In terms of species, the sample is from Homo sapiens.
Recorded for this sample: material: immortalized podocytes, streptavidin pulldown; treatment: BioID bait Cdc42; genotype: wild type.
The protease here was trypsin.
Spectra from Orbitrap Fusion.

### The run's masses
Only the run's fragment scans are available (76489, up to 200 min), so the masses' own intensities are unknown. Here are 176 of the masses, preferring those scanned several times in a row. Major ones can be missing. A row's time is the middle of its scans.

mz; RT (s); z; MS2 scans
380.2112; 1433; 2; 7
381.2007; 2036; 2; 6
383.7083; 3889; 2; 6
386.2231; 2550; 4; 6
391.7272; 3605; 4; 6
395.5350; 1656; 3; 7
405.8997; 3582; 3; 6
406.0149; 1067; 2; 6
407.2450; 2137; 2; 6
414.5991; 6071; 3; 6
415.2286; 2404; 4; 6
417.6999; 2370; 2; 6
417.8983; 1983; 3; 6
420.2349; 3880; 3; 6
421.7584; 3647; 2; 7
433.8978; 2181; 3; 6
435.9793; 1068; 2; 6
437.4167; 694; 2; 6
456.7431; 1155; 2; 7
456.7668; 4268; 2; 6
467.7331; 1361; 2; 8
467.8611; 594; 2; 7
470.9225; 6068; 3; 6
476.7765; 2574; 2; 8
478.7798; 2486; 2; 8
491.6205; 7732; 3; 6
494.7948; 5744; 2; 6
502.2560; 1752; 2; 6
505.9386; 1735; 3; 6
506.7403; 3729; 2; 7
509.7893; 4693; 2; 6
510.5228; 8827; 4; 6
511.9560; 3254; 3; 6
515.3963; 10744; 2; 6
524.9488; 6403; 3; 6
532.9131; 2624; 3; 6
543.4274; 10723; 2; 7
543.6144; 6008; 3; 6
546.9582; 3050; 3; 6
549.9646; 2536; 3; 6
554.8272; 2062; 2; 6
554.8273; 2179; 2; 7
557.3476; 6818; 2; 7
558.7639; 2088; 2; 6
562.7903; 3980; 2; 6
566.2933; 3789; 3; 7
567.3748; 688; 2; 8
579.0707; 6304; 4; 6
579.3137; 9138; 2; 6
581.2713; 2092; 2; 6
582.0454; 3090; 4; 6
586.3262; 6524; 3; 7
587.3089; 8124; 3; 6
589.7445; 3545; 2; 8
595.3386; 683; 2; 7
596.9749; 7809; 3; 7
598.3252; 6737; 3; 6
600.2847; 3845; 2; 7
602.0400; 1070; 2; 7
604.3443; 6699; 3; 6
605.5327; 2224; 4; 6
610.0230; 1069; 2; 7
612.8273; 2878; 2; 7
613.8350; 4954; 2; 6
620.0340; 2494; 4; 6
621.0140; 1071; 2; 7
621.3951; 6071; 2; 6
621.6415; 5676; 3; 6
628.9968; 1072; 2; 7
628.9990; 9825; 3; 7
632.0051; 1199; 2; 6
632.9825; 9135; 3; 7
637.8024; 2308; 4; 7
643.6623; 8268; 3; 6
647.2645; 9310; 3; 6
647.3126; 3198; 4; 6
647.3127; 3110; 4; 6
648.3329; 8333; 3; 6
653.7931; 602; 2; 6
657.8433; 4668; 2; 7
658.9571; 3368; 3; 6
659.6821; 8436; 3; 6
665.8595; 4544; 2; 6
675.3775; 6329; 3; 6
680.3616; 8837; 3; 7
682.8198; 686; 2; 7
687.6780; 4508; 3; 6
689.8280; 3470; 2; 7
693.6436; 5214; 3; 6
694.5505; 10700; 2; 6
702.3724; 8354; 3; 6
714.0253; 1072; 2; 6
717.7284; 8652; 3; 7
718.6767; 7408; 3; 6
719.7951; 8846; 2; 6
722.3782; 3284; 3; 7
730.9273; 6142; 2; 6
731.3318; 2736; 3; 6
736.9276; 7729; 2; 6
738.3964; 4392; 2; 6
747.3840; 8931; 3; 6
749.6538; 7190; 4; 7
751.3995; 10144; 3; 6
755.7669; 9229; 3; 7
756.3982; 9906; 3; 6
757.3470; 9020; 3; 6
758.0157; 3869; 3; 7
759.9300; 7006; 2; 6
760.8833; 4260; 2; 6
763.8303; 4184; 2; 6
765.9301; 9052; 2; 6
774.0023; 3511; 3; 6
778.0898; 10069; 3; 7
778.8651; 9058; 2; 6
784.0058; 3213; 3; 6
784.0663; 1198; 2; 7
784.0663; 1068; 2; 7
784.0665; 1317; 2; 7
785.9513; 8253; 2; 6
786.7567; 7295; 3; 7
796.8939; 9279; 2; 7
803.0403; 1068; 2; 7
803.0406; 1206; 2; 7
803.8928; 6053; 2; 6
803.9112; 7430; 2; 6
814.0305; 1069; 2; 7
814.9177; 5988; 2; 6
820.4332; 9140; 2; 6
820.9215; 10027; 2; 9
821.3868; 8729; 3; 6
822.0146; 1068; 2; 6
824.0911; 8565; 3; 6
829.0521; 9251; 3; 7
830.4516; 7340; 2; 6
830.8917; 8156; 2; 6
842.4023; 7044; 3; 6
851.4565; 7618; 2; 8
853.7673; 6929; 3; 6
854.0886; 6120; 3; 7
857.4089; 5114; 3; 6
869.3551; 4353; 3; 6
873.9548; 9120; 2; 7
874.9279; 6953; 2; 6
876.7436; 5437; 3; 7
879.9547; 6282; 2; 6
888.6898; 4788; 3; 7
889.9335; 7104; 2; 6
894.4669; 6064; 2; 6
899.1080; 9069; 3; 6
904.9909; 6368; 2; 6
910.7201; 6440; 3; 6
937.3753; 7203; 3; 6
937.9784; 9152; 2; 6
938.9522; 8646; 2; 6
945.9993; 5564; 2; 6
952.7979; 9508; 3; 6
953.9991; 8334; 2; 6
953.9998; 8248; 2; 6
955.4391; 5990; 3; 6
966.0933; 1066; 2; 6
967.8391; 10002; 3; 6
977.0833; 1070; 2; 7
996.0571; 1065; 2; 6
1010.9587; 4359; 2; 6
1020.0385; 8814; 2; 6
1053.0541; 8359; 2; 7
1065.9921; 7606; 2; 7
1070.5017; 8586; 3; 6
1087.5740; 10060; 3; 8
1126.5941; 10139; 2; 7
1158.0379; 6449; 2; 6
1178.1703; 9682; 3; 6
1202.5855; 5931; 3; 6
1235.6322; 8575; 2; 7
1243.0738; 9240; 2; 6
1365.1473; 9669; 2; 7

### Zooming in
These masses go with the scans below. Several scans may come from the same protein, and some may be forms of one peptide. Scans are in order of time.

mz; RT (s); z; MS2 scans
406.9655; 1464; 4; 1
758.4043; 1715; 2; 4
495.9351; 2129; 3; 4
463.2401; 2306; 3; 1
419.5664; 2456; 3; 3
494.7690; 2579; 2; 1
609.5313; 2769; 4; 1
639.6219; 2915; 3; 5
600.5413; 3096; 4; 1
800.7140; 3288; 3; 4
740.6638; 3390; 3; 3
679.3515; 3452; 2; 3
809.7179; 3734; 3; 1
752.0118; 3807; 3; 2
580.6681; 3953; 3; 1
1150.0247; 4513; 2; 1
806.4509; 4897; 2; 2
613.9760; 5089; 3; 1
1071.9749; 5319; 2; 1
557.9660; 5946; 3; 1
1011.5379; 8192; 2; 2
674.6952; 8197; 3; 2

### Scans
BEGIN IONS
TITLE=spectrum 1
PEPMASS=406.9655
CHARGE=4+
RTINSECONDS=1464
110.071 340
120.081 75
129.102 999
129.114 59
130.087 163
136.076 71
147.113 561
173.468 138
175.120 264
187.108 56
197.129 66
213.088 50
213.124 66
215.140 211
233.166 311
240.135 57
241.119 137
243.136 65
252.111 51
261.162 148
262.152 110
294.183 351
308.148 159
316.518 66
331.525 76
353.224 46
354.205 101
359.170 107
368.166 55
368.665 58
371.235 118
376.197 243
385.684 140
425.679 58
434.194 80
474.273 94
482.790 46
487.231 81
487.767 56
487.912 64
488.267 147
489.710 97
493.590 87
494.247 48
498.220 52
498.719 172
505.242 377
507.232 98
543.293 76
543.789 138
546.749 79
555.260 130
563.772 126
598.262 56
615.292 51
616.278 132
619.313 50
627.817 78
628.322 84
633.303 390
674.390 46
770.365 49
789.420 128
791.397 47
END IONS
Fragment annotation:
immonium H: 110.071
immonium R: 129.114
y1: 175.120
int(EL-CO): 215.140
b2-H2O: 240.135
b2-NH3: 241.119
int(EL): 243.136
int(NH): 252.111
y2: 262.152
y5-H2O++: 308.148
b8+++: 331.525
b3-H2O: 353.224
b3-NH3: 354.205
y3-NH3: 359.170
b3: 371.235
y3: 376.197
y6++: 385.684
y7-NH3++: 434.194
y4-H2O: 487.231
b8-NH3++: 488.267
y8-H2O++: 498.220
y8-NH3++: 498.719
y4: 505.242
y8++: 507.232
y9-NH3++: 555.260
y9++: 563.772
y5-H2O: 615.292
y5-NH3: 616.278
y10-NH3++: 619.313
y10++: 627.817
y10++ 13C: 628.322
y5: 633.303
y6: 770.365
Proposed peptide: KELKLENHQENSR
Match probability: 99%
Other candidates: nothing close

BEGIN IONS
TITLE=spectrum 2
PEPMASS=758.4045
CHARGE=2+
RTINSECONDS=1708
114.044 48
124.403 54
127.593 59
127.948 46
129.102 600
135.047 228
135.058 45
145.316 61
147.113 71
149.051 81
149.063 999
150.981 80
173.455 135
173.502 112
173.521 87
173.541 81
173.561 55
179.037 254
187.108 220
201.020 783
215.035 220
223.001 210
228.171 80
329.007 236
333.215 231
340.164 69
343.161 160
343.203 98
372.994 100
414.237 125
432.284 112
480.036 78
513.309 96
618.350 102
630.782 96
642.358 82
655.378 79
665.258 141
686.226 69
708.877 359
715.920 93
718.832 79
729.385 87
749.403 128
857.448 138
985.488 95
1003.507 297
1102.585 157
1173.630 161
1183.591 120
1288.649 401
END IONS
Fragment annotation:
y1-H2O: 129.102
y1: 147.113
b2: 228.171
y2: 333.215
b3: 343.203
b4: 414.237
y3: 432.284
b5: 513.309
y5: 618.350
b6: 642.358
y12++: 708.877
y6-NH3: 729.385
precursor-H2O++: 749.403
y7-NH3: 857.448
y8-H2O: 985.488
y8: 1003.507
y9: 1102.585
y10: 1173.630
b11: 1183.591
y11: 1288.649
Proposed peptide: VKDAVEQQGEVK[Carboxymethyl]K
Match probability: 75%
Other candidates: nothing close

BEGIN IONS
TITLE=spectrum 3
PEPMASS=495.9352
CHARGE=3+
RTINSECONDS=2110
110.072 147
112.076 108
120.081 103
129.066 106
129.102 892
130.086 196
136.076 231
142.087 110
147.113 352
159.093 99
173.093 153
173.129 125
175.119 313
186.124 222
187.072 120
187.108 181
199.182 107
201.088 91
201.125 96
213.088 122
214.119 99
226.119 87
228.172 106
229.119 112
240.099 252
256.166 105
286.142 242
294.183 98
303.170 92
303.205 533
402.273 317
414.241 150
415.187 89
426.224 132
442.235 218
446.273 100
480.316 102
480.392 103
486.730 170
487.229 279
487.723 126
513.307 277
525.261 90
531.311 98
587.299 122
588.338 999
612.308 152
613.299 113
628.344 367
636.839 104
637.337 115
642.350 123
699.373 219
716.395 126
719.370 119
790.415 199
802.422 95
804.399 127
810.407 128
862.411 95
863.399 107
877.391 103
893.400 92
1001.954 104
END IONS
Fragment annotation:
y1-H2O: 129.102
y1-NH3: 130.086
y1: 147.113
b2: 228.172
int(DAV): 286.142
y2: 303.205
y3: 402.273
b4: 414.241
int(DAVE): 415.187
int(GEVK[Formyl]): 442.235
b5: 513.307
y4: 531.311
y5: 588.338
b6: 642.350
y6-NH3: 699.373
y6: 716.395
Proposed peptide: VKDAVEQQGEVK[Formyl]K
Match probability: 90%
Other candidates: nothing close

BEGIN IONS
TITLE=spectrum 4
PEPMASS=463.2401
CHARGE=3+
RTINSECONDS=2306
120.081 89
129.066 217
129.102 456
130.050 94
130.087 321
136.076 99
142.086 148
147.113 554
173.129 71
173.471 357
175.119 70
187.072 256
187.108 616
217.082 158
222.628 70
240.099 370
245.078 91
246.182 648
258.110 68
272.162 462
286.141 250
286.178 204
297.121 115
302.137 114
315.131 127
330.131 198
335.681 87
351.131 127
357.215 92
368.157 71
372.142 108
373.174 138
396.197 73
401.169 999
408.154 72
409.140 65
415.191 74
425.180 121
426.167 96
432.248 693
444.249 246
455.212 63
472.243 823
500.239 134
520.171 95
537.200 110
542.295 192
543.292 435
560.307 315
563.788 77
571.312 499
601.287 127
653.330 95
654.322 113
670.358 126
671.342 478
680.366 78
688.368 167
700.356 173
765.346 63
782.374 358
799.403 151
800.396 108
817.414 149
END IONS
Fragment annotation:
y1-H2O: 129.102
y1-NH3: 130.087
y1: 147.113
int(DA): 187.072
int(EQ-H2O): 240.099
y2: 246.182
int(EQ): 258.110
int(DAV): 286.141
b2: 286.178
int(QGE-H2O): 297.121
int(K[Carboxymethyl]D): 302.137
int(QGE): 315.131
y6-H2O++: 335.681
y3-H2O: 357.215
int(K[Carboxymethyl]DA): 373.174
y4: 432.248
a4: 444.249
b4-NH3: 455.212
b4: 472.243
y5-H2O: 542.295
y5: 560.307
b5: 571.312
y6-H2O: 670.358
y6-NH3: 671.342
y6: 688.368
b6: 700.356
y7-H2O: 799.403
y7: 817.414
Proposed peptide: VK[Carboxymethyl]DAVEQQGEVK
Match probability: 75%
Other candidates: nothing close

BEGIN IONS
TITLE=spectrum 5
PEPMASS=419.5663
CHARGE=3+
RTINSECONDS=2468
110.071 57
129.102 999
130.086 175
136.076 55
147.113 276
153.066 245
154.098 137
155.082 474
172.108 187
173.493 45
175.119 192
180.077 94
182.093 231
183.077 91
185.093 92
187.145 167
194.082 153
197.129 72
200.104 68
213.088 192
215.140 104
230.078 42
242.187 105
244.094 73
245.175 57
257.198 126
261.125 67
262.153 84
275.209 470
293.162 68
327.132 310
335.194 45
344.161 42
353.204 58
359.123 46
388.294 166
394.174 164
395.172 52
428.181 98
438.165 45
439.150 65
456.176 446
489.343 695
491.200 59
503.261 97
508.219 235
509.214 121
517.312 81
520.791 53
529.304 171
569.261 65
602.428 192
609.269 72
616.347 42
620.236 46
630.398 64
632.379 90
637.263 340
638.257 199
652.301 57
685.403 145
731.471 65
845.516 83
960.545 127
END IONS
Fragment annotation:
y1-H2O: 129.102
y1-NH3: 130.086
y1: 147.113
a2: 172.108
b2-H2O: 182.093
b2-NH3: 183.077
b2: 200.104
y4++: 245.175
y2-H2O: 257.198
y2: 275.209
int(PDN): 327.132
y9+++: 353.204
int(DNE): 359.123
y3: 388.294
b4-H2O: 394.174
int(PDNE): 456.176
y4: 489.343
b5-H2O: 508.219
y9-NH3++: 520.791
y9++: 529.304
int(PDNEI): 569.261
y5: 602.428
b6-H2O: 637.263
y6: 731.471
y7: 845.516
y8: 960.545
Proposed peptide: QAPDNEITIKK
Match probability: 99%
Other candidates: nothing close

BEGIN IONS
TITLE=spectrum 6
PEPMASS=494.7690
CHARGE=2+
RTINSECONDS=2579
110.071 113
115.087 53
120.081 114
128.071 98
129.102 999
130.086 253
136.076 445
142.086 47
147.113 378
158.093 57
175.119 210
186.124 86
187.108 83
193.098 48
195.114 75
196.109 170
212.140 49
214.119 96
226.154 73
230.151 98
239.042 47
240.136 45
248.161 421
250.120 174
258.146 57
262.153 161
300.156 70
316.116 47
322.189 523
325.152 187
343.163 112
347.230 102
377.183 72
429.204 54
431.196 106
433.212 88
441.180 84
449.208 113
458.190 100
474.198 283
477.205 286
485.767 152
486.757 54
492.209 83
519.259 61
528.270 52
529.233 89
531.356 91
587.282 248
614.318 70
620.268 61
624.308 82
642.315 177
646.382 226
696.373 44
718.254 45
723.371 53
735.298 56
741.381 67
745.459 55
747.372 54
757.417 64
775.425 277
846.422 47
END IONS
Fragment annotation:
y1-H2O: 129.102
y1-NH3: 130.086
y1: 147.113
a2: 186.124
b2-H2O: 196.109
b2: 214.119
y2-H2O: 230.151
y2: 248.161
int(DAL): 300.156
int(EDA): 316.116
b3-H2O: 325.152
b3: 343.163
y3: 347.230
b4: 458.190
precursor-H2O++: 485.767
b5: 529.233
y5: 531.356
a6: 614.318
b6-H2O: 624.308
b6: 642.315
y6: 646.382
b7-H2O: 723.371
b7: 741.381
y7-H2O: 757.417
y7: 775.425
Proposed peptide: [Formyl]-GKEDALVTK
Match probability: 85%
Other candidates: nothing close

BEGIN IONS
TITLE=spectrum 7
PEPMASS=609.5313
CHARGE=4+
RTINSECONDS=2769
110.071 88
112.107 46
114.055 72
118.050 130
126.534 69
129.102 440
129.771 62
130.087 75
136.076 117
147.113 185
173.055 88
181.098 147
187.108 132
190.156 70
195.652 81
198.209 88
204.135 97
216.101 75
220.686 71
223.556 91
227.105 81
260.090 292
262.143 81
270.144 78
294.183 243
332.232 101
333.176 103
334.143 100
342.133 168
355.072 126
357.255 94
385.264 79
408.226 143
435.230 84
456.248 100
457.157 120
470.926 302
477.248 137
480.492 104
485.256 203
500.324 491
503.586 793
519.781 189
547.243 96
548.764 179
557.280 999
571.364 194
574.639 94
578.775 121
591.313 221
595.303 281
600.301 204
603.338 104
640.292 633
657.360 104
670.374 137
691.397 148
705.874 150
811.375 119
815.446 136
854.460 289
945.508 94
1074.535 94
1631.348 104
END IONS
Fragment annotation:
immonium H: 110.071
y1-H2O: 129.102
y1-NH3: 130.087
y1: 147.113
y2-NH3: 187.108
y2: 204.135
b2-CH4SO: 270.144
y3: 332.232
b2: 334.143
int(PED): 342.133
int(PEDD): 457.157
int(LPEH): 477.248
y5: 500.324
b9++: 547.243
y6: 571.364
y11++: 578.775
b11++: 640.292
Proposed peptide: M[Oxidation]K[Carboxymethyl]LPEHPEGGEPEDDEAPAKGK
Match probability: 40%
Other candidates: nothing close

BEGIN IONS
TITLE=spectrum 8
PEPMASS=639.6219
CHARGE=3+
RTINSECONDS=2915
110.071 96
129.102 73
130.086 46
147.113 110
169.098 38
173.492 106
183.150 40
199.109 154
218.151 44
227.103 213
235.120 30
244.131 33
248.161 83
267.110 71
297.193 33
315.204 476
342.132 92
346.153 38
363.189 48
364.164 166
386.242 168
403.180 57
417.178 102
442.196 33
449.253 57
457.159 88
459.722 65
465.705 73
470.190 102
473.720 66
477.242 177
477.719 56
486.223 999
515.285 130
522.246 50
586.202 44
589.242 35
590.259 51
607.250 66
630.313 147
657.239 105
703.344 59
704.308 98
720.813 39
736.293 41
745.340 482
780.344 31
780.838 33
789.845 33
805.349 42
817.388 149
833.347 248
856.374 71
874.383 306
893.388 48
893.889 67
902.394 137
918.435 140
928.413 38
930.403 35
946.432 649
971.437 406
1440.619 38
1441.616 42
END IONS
Fragment annotation:
immonium H: 110.071
y1-H2O: 129.102
y1-NH3: 130.086
y1: 147.113
int(AP): 169.098
a2: 183.150
int(PE-CO): 199.109
y2: 218.151
int(PE): 227.103
int(HP): 235.120
int(EH): 267.110
y3-H2O: 297.193
y3: 315.204
int(PED): 342.132
int(PEH-H2O): 346.153
int(PEH): 364.164
y4: 386.242
int(PEDD): 457.159
int(PEGGE): 470.190
b9++: 473.720
y9++: 486.223
y5: 515.285
b10++: 522.246
int(PEDDE): 586.202
int(PEHPE): 590.259
y6: 630.313
int(PEDDEA): 657.239
b6: 703.344
y14++: 720.813
y7: 745.340
y15-H2O++: 780.344
y15-H2O++ 13C: 780.838
b8: 817.388
y8-H2O: 856.374
y8: 874.383
y17-H2O++: 893.388
y17-H2O++ 13C: 893.889
y17++: 902.394
a9: 918.435
b9-H2O: 928.413
b9: 946.432
y9: 971.437
y14: 1440.619
y14 13C: 1441.616
Proposed peptide: LPEHPEGGEPEDDEAPAK
Match probability: 99%
Other candidates: nothing close

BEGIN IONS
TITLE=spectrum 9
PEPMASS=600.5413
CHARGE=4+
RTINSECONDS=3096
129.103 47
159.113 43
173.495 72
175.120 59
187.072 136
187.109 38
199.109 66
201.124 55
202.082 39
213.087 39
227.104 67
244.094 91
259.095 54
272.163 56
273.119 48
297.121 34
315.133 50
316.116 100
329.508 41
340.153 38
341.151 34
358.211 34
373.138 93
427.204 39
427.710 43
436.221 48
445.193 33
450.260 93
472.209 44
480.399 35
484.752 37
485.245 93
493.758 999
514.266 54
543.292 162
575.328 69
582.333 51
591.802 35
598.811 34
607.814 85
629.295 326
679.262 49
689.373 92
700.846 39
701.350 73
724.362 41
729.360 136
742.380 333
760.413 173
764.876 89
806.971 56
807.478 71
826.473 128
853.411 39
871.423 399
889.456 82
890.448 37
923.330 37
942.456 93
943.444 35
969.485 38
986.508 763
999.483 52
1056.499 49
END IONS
Fragment annotation:
y1: 175.120
int(AD): 187.072
int(PE-CO): 199.109
int(PE): 227.104
int(GGE): 244.094
int(EE): 259.095
int(GSAG): 273.119
int(GQE-H2O): 297.121
int(GQE): 315.133
int(EAD): 316.116
y10+++: 329.508
int(GGEE): 373.138
b8-H2O++: 427.204
y9-H2O++: 436.221
y10-H2O++: 484.752
y10-NH3++: 485.245
y10++: 493.758
b5: 514.266
y11++: 543.292
y6: 575.328
y12-H2O++: 598.811
y12++: 607.814
b6: 629.295
y7: 689.373
y14++: 700.846
b7-H2O: 724.362
y15++: 729.360
b7: 742.380
y8: 760.413
y16++: 764.876
b8-H2O: 853.411
b8: 871.423
y9: 889.456
b9: 942.456
y19++: 943.444
y10-NH3: 969.485
y10: 986.508
b10: 999.483
b11: 1056.499
Proposed peptide: KGQEADLEAGGEEVPEANGSAGKR
Match probability: 99%
Other candidates: nothing close

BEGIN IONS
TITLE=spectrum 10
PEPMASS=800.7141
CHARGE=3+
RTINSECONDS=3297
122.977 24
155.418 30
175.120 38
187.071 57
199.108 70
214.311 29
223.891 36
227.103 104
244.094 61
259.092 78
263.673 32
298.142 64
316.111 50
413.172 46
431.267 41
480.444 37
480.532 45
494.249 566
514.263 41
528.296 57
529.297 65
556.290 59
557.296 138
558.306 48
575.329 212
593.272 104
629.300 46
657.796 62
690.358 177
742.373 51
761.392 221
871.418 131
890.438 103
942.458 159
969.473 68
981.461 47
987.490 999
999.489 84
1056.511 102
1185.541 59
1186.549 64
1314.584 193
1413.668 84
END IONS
Against scan 9, this peptide measures about 0.98 Da heavier. The peaks in common include that scan's b6, b7, b8, b9, b10, b11, y1 and y6. Moved by the same mass, divided by the ion's charge: scan 9's y7 to 690.358, y8 to 761.392, y9 to 890.438, y10 to 987.490, y10++ to 494.249.
Fragment annotation:
y1: 175.120
int(AD): 187.071
int(PE-CO): 199.108
int(PE): 227.103
int(GGE): 244.094
int(EE): 259.092
int(PEA): 298.142
int(PEAN[Deamidated]): 413.172
y10++: 494.249
b5: 514.263
y6-NH3: 558.306
y6: 575.329
b12++: 593.272
b6: 629.300
b13++: 657.796
y7: 690.358
b7: 742.373
y8: 761.392
b8: 871.418
y9: 890.438
b9: 942.458
y10-H2O: 969.473
b10-H2O: 981.461
y10: 987.490
b10: 999.489
b11: 1056.511
b12: 1185.541
b12 13C: 1186.549
b13: 1314.584
b14: 1413.668
Proposed peptide: KGQEADLEAGGEEVPEAN[Deamidated]GSAGKR
Match probability: 95%
Other candidates: nothing close

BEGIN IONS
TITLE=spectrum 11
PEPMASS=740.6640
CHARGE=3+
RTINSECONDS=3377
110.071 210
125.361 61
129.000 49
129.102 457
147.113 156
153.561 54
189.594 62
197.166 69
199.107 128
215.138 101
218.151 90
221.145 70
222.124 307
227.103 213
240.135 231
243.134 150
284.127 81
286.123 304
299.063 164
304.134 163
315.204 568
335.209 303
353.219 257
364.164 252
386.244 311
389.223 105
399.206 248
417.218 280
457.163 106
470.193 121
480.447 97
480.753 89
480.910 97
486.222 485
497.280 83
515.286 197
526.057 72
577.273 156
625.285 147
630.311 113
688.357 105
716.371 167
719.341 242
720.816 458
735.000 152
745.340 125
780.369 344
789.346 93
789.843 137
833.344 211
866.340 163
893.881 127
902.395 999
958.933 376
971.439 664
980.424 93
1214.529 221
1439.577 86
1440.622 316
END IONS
Against scan 8, the neutral mass is about 303.13 Da heavier. The peaks in common include scan 8's y5, y6, y7, y9, y9++, y14, y14++ and y17++. Moved by the same mass, divided by the ion's charge: that scan's b9++ to 625.285 (b11++ here).
Fragment annotation:
immonium H: 110.071
y1-H2O: 129.102
y1: 147.113
int(PE-CO): 199.107
y2: 218.151
int(PE): 227.103
b2-CH4SO: 240.135
int(PEG): 284.127
b2-H2O: 286.123
b2: 304.134
y3: 315.204
b3-CH4SO: 353.219
y7-H2O++: 364.164
y4: 386.244
a3: 389.223
b3-H2O: 399.206
b3: 417.218
int(PEDD): 457.163
int(PEGGE): 470.193
y9++: 486.222
y5-H2O: 497.280
y5: 515.286
b11++: 625.285
y6: 630.311
y14++: 720.816
precursor-NH3+++: 735.000
y7: 745.340
b6: 780.369
y15++: 789.346
y15++ 13C: 789.843
y17-NH3++: 893.881
y17++: 902.395
y18++: 958.933
y9: 971.439
y12: 1214.529
y14: 1440.622
Proposed peptide: [Formyl]-M[Oxidation]KLPEHPEGGEPEDDEAPAK
Match probability: 85%
Other candidates: nothing close

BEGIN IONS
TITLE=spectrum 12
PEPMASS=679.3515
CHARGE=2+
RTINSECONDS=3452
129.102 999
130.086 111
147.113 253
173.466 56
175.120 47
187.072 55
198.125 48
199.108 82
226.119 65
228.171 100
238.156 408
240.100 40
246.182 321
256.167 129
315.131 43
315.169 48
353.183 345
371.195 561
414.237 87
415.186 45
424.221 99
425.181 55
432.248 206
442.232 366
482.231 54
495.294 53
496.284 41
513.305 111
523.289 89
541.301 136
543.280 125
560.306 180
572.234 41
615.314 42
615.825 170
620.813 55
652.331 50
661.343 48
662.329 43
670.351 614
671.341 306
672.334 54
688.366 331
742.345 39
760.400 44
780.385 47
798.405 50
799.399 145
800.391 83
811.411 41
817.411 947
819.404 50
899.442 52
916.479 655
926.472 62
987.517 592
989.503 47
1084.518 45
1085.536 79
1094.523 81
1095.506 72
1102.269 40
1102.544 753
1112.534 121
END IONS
Fragment annotation:
y1-H2O: 129.102
y1-NH3: 130.086
y1: 147.113
int(DA): 187.072
a2: 228.171
b2-H2O: 238.156
y2: 246.182
b2: 256.167
int(QGE): 315.131
int(KDA): 315.169
b3-H2O: 353.183
b3: 371.195
y4-H2O: 414.237
int(DAVE): 415.186
b4-H2O: 424.221
y4: 432.248
b4: 442.232
a5: 513.305
b5-H2O: 523.289
b5: 541.301
y5-NH3: 543.280
y5: 560.306
y11++: 615.825
b6-H2O: 652.331
b6: 670.351
y6-NH3: 671.341
y6: 688.366
b7: 798.405
y7-H2O: 799.399
y7-NH3: 800.391
y7: 817.411
y8: 916.479
y9: 987.517
b10-H2O: 1094.523
b10-NH3: 1095.506
y10: 1102.544
b10: 1112.534
Proposed peptide: [Formyl]-VKDAVEQQGEVK
Match probability: 90%
Other candidates: nothing close

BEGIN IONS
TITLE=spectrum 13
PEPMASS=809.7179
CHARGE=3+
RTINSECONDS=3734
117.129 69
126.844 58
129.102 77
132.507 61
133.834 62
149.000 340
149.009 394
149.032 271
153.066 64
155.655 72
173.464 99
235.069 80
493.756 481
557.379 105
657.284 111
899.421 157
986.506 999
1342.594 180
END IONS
Fragment annotation: nothing assigned
Proposed peptide: unidentified

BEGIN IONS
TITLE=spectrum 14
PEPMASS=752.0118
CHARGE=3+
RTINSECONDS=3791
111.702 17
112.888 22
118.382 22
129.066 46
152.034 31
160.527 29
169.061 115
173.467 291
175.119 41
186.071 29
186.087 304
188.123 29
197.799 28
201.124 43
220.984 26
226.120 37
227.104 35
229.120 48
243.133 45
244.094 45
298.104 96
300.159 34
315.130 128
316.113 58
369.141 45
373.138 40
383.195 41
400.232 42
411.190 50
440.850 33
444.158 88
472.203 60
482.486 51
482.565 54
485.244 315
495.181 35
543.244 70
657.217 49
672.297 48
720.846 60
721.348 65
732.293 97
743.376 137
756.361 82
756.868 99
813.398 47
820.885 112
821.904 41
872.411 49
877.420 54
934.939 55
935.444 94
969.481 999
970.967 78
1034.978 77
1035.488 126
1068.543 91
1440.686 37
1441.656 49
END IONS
Fragment annotation:
int(AG): 129.066
b2-NH3: 169.061
y1: 175.119
b2: 186.087
int(DL-CO): 201.124
int(PE): 227.104
int(DL): 229.120
int(LE): 243.133
int(GGE): 244.094
b3-NH3: 298.104
int(ADL): 300.159
b3: 315.130
int(EAD): 316.113
b4-NH3: 369.141
int(GGEE): 373.138
y10++: 485.244
y15++: 720.846
y15++ 13C: 721.348
y8: 743.376
y16++: 756.361
y16++ 13C: 756.868
y17++: 820.885
y9: 872.411
y18++: 877.420
y19++: 934.939
y19++ 13C: 935.444
y10: 969.481
y21++: 1034.978
y21++ 13C: 1035.488
y11: 1068.543
y15: 1440.686
Proposed peptide: GQEADLEAGGEEVPEAN[Ammonia-loss]GSAGKR
Match probability: 65%
Other candidates: nothing close

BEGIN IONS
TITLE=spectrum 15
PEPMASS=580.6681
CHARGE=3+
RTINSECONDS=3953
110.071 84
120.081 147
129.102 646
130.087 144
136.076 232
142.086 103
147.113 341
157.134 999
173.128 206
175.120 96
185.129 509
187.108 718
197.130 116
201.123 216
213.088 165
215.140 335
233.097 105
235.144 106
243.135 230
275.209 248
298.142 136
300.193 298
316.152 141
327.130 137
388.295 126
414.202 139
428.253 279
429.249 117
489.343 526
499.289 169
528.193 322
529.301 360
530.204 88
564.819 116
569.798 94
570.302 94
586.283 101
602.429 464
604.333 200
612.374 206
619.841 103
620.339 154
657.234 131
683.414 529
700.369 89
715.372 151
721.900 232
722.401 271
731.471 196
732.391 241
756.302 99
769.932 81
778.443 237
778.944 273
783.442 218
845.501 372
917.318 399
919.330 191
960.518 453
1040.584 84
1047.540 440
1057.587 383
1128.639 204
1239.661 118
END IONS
Against scan 5, the neutral mass is about 483.31 Da heavier. The peaks in common include that scan's y1, y2, y3, y4, y5, y6 and y9++. Moved by the same mass: scan 5's b2 to 683.414 (b6 here).
Fragment annotation:
y1-H2O: 129.102
y1-NH3: 130.087
y1: 147.113
a2: 157.134
b2: 185.129
int(IT-H2O): 197.130
int(PD): 213.088
int(IT): 215.140
int(EI): 243.135
y2: 275.209
int(LK[Carboxymethyl]): 300.193
int(PDN): 327.130
y3: 388.295
int(LK[Carboxymethyl]Q): 428.253
y4: 489.343
int(LK[Carboxymethyl]QA): 499.289
y9++: 529.301
y10++: 564.819
b10++: 569.798
b10++ 13C: 570.302
y5: 602.429
b5: 612.374
y11-H2O++: 619.841
y11-NH3++: 620.339
b6: 683.414
y12++: 721.900
y12++ 13C: 722.401
y6: 731.471
y13-NH3++: 769.932
y13++: 778.443
y13++ 13C: 778.944
y9: 1057.587
y10: 1128.639
y11-NH3: 1239.661
Proposed peptide: AILK[Carboxymethyl]QAPDNEITIKK
Match probability: 75%
Other candidates: nothing close

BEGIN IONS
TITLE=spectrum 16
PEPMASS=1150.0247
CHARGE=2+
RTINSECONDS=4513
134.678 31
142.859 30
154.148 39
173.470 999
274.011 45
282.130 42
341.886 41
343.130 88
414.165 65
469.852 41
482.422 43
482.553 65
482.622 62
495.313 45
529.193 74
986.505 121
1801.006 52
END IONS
Fragment annotation:
b3: 343.130
b4: 414.165
b5: 529.193
y10: 986.505
Proposed peptide: [Formyl]-GQEADLEAGGEEVPEANGSAGKR
Match probability: 35%
Other candidates: nothing close

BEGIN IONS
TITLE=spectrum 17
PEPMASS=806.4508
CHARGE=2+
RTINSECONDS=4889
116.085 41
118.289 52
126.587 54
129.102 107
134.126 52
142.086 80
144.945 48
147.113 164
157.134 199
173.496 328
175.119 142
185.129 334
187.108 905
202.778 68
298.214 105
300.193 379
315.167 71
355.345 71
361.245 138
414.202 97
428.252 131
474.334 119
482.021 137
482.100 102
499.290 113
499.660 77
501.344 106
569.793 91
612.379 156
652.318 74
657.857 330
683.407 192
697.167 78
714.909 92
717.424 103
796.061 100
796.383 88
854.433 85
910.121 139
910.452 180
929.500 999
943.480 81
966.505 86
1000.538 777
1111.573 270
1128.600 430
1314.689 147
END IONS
Fragment annotation:
y1-H2O: 129.102
y1: 147.113
a2: 157.134
b2: 185.129
b3: 298.214
int(LK[Carboxymethyl]): 300.193
int(K[Carboxymethyl]Q): 315.167
y3: 361.245
int(LK[Carboxymethyl]Q): 428.252
y4: 474.334
int(LK[Carboxymethyl]QA): 499.290
b10++: 569.793
b5: 612.379
y11++: 657.857
b6: 683.407
y6: 717.424
y8: 929.500
y9: 1000.538
y10-NH3: 1111.573
y10: 1128.600
y11: 1314.689
Proposed peptide: AILK[Carboxymethyl]QAPDNEITIK
Match probability: 75%
Other candidates: nothing close

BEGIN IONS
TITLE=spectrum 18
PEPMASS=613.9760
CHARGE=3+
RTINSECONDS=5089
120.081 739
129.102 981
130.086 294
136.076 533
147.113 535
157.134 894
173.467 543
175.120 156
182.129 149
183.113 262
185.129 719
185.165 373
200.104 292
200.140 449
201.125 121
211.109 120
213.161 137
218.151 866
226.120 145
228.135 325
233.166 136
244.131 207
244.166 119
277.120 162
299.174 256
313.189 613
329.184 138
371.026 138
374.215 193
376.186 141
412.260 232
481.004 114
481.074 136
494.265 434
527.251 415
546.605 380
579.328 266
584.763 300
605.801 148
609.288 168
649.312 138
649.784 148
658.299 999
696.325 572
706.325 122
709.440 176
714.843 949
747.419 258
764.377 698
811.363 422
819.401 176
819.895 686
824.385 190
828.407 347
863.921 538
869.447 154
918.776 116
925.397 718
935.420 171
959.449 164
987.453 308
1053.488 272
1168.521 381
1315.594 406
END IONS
Fragment annotation:
immonium F: 120.081
y1-H2O: 129.102
y1-NH3: 130.086
y1: 147.113
a2: 157.134
b2: 185.129
int(VI-CO): 185.165
int(AQ): 200.104
y2-H2O: 200.140
y2-NH3: 201.125
int(VI): 213.161
y2: 218.151
int(QV): 228.135
int(DK): 244.131
int(FE): 277.120
int(AQV): 299.174
b3: 313.189
y3-H2O: 329.184
int(IFD): 376.186
b4: 412.260
y4: 494.265
y9++: 527.251
y10++: 584.763
y5: 609.288
y11-NH3++: 649.784
y11++: 658.299
y6: 696.325
y12-NH3++: 706.325
y12++: 714.843
y13++: 764.377
y7: 811.363
y14-H2O++: 819.401
y14-NH3++: 819.895
y14++: 828.407
y15++: 863.921
y8: 925.397
y9: 1053.488
y10: 1168.521
y11: 1315.594
Proposed peptide: LAQVIFDKNDSDFEAK
Match probability: 99%
Other candidates: nothing close

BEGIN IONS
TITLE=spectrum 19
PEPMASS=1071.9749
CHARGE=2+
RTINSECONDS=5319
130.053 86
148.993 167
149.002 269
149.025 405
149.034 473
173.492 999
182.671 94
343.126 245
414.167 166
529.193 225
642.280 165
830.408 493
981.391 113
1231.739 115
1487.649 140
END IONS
Fragment annotation:
b3: 343.126
b4: 414.167
b5: 529.193
b6: 642.280
y9: 830.408
Proposed peptide: [Formyl]-GQEADLEAGGEEVPEANGSAGK
Match probability: 40%
Other candidates: nothing close

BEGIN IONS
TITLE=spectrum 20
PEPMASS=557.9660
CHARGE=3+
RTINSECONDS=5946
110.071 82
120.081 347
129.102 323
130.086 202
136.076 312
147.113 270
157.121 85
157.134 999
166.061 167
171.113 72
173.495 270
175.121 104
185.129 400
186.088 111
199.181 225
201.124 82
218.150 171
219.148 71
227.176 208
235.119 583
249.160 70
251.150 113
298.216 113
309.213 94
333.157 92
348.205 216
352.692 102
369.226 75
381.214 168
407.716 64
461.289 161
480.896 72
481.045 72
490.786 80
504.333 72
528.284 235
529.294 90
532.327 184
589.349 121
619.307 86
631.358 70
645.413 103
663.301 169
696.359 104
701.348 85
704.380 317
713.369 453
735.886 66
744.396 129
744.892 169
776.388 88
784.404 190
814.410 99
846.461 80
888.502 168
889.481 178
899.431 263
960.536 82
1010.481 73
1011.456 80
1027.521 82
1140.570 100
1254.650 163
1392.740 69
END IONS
Fragment annotation:
immonium H: 110.071
immonium F: 120.081
y1-H2O: 129.102
y1-NH3: 130.086
immonium Y: 136.076
y1: 147.113
a2: 157.134
b2: 185.129
int(GQ): 186.088
int(LI-CO): 199.181
y2-NH3: 201.124
y2: 218.150
int(LI): 227.176
int(PH): 235.119
int(HL): 251.150
int(GQF): 333.157
int(LPH): 348.205
y3: 381.214
int(LPHL): 461.289
a5: 504.333
y4: 528.284
b5: 532.327
int(PHLIQ): 589.349
b6: 645.413
int(PHLIQD): 704.380
y6: 713.369
y13-NH3++: 735.886
y13++: 744.396
y13++ 13C: 744.892
y7: 784.404
b8: 888.502
y8: 899.431
y9-NH3: 1010.481
y10: 1140.570
Proposed peptide: ALPHLIQDAGQFYAK
Match probability: 99%
Other candidates: nothing close

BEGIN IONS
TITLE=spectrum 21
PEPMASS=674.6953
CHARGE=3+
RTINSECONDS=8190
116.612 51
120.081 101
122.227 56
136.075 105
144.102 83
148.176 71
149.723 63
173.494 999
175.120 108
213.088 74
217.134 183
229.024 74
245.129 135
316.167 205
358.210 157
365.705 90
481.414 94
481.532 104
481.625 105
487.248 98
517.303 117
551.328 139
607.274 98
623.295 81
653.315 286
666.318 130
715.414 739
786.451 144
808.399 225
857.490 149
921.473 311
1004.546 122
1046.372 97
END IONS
Fragment annotation:
immonium F: 120.081
immonium Y: 136.075
y1: 175.120
y2-NH3: 245.129
y3-NH3: 316.167
y7++: 358.210
y5: 517.303
y7: 715.414
y8: 786.451
b7: 808.399
y9: 857.490
b8: 921.473
y10: 1004.546
Proposed peptide: LPVDYYGIPFAAPTALASR
Match probability: 90%
Other candidates: nothing close

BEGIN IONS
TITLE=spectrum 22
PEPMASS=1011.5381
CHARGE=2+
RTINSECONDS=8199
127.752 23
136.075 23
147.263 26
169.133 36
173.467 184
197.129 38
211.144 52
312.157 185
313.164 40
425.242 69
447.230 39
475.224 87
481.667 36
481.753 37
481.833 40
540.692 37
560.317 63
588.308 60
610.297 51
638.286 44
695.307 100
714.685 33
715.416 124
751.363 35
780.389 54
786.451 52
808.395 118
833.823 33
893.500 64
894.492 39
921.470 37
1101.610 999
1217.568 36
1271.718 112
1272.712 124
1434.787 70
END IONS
Same neutral mass as scan 21, in a different charge state and at about the same time. The peaks in common include scan 21's b7, b8, y7 and y8.
Fragment annotation:
immonium Y: 136.075
int(PV-CO): 169.133
int(PV): 197.129
b2: 211.144
int(PVD): 312.157
b4: 425.242
int(PVDY): 475.224
b5: 588.308
int(PVDYY): 638.286
int(PVDYYG): 695.307
y7: 715.416
b6: 751.363
y8: 786.451
b7: 808.395
b8: 921.470
y11: 1101.610
y13: 1271.718
y13 13C: 1272.712
y14: 1434.787
Proposed peptide: LPVDYYGIPFAAPTALASR
Match probability: 90%
Other candidates: nothing close

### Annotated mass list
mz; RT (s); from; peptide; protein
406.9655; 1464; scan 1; KELKLENHQENSR; LYAR
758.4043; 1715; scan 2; VKDAVEQQGEVK[Carboxymethyl]K (uncertain); LYAR, if the peptide is right
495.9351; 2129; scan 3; VKDAVEQQGEVK[Formyl]K; LYAR
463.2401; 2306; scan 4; VK[Carboxymethyl]DAVEQQGEVK (uncertain); LYAR, if the peptide is right
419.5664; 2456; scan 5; QAPDNEITIKK; LYAR
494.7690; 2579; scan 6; [Formyl]-GKEDALVTK; FBL
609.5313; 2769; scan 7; M[Oxidation]K[Carboxymethyl]LPEHPEGGEPEDDEAPAKGK (only a guess); LYAR, if the peptide is right
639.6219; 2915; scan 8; LPEHPEGGEPEDDEAPAK; LYAR
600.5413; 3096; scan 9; KGQEADLEAGGEEVPEANGSAGKR; LYAR
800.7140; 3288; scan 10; KGQEADLEAGGEEVPEAN[Deamidated]GSAGKR; LYAR
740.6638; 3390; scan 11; [Formyl]-M[Oxidation]KLPEHPEGGEPEDDEAPAK; LYAR
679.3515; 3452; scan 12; [Formyl]-VKDAVEQQGEVK; LYAR
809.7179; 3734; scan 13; not assigned; -
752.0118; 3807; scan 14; GQEADLEAGGEEVPEAN[Ammonia-loss]GSAGKR (uncertain); LYAR, if the peptide is right
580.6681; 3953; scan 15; AILK[Carboxymethyl]QAPDNEITIKK (uncertain); LYAR, if the peptide is right
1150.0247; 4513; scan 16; [Formyl]-GQEADLEAGGEEVPEANGSAGKR (only a guess); LYAR, if the peptide is right
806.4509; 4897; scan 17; AILK[Carboxymethyl]QAPDNEITIK (uncertain); LYAR, if the peptide is right
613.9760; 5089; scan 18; LAQVIFDKNDSDFEAK; UBAP2
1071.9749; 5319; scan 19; [Formyl]-GQEADLEAGGEEVPEANGSAGK (only a guess); LYAR, if the peptide is right
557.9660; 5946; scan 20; ALPHLIQDAGQFYAK; DNAJC1
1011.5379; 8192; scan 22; LPVDYYGIPFAAPTALASR; UBAP2
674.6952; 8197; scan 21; LPVDYYGIPFAAPTALASR; UBAP2

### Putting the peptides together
- Scans 1, 3, 5, 8, 9, 10, 11 and 12: 7 peptides of Cell growth-regulating nucleolar protein (LYAR, Q9NX58). These scans cover residues 174-186, 204-216, 225-248, 287-306 and 321-331 of its 379 residues. Scans 2, 4, 7, 14, 15, 16, 17 and 19 may belong here too.
- Scans 18, 21 and 22: 2 peptides of Ubiquitin-associated protein 2 (UBAP2, Q5T6F2). These scans cover residues 41-56 and 835-853 of its 1119 residues.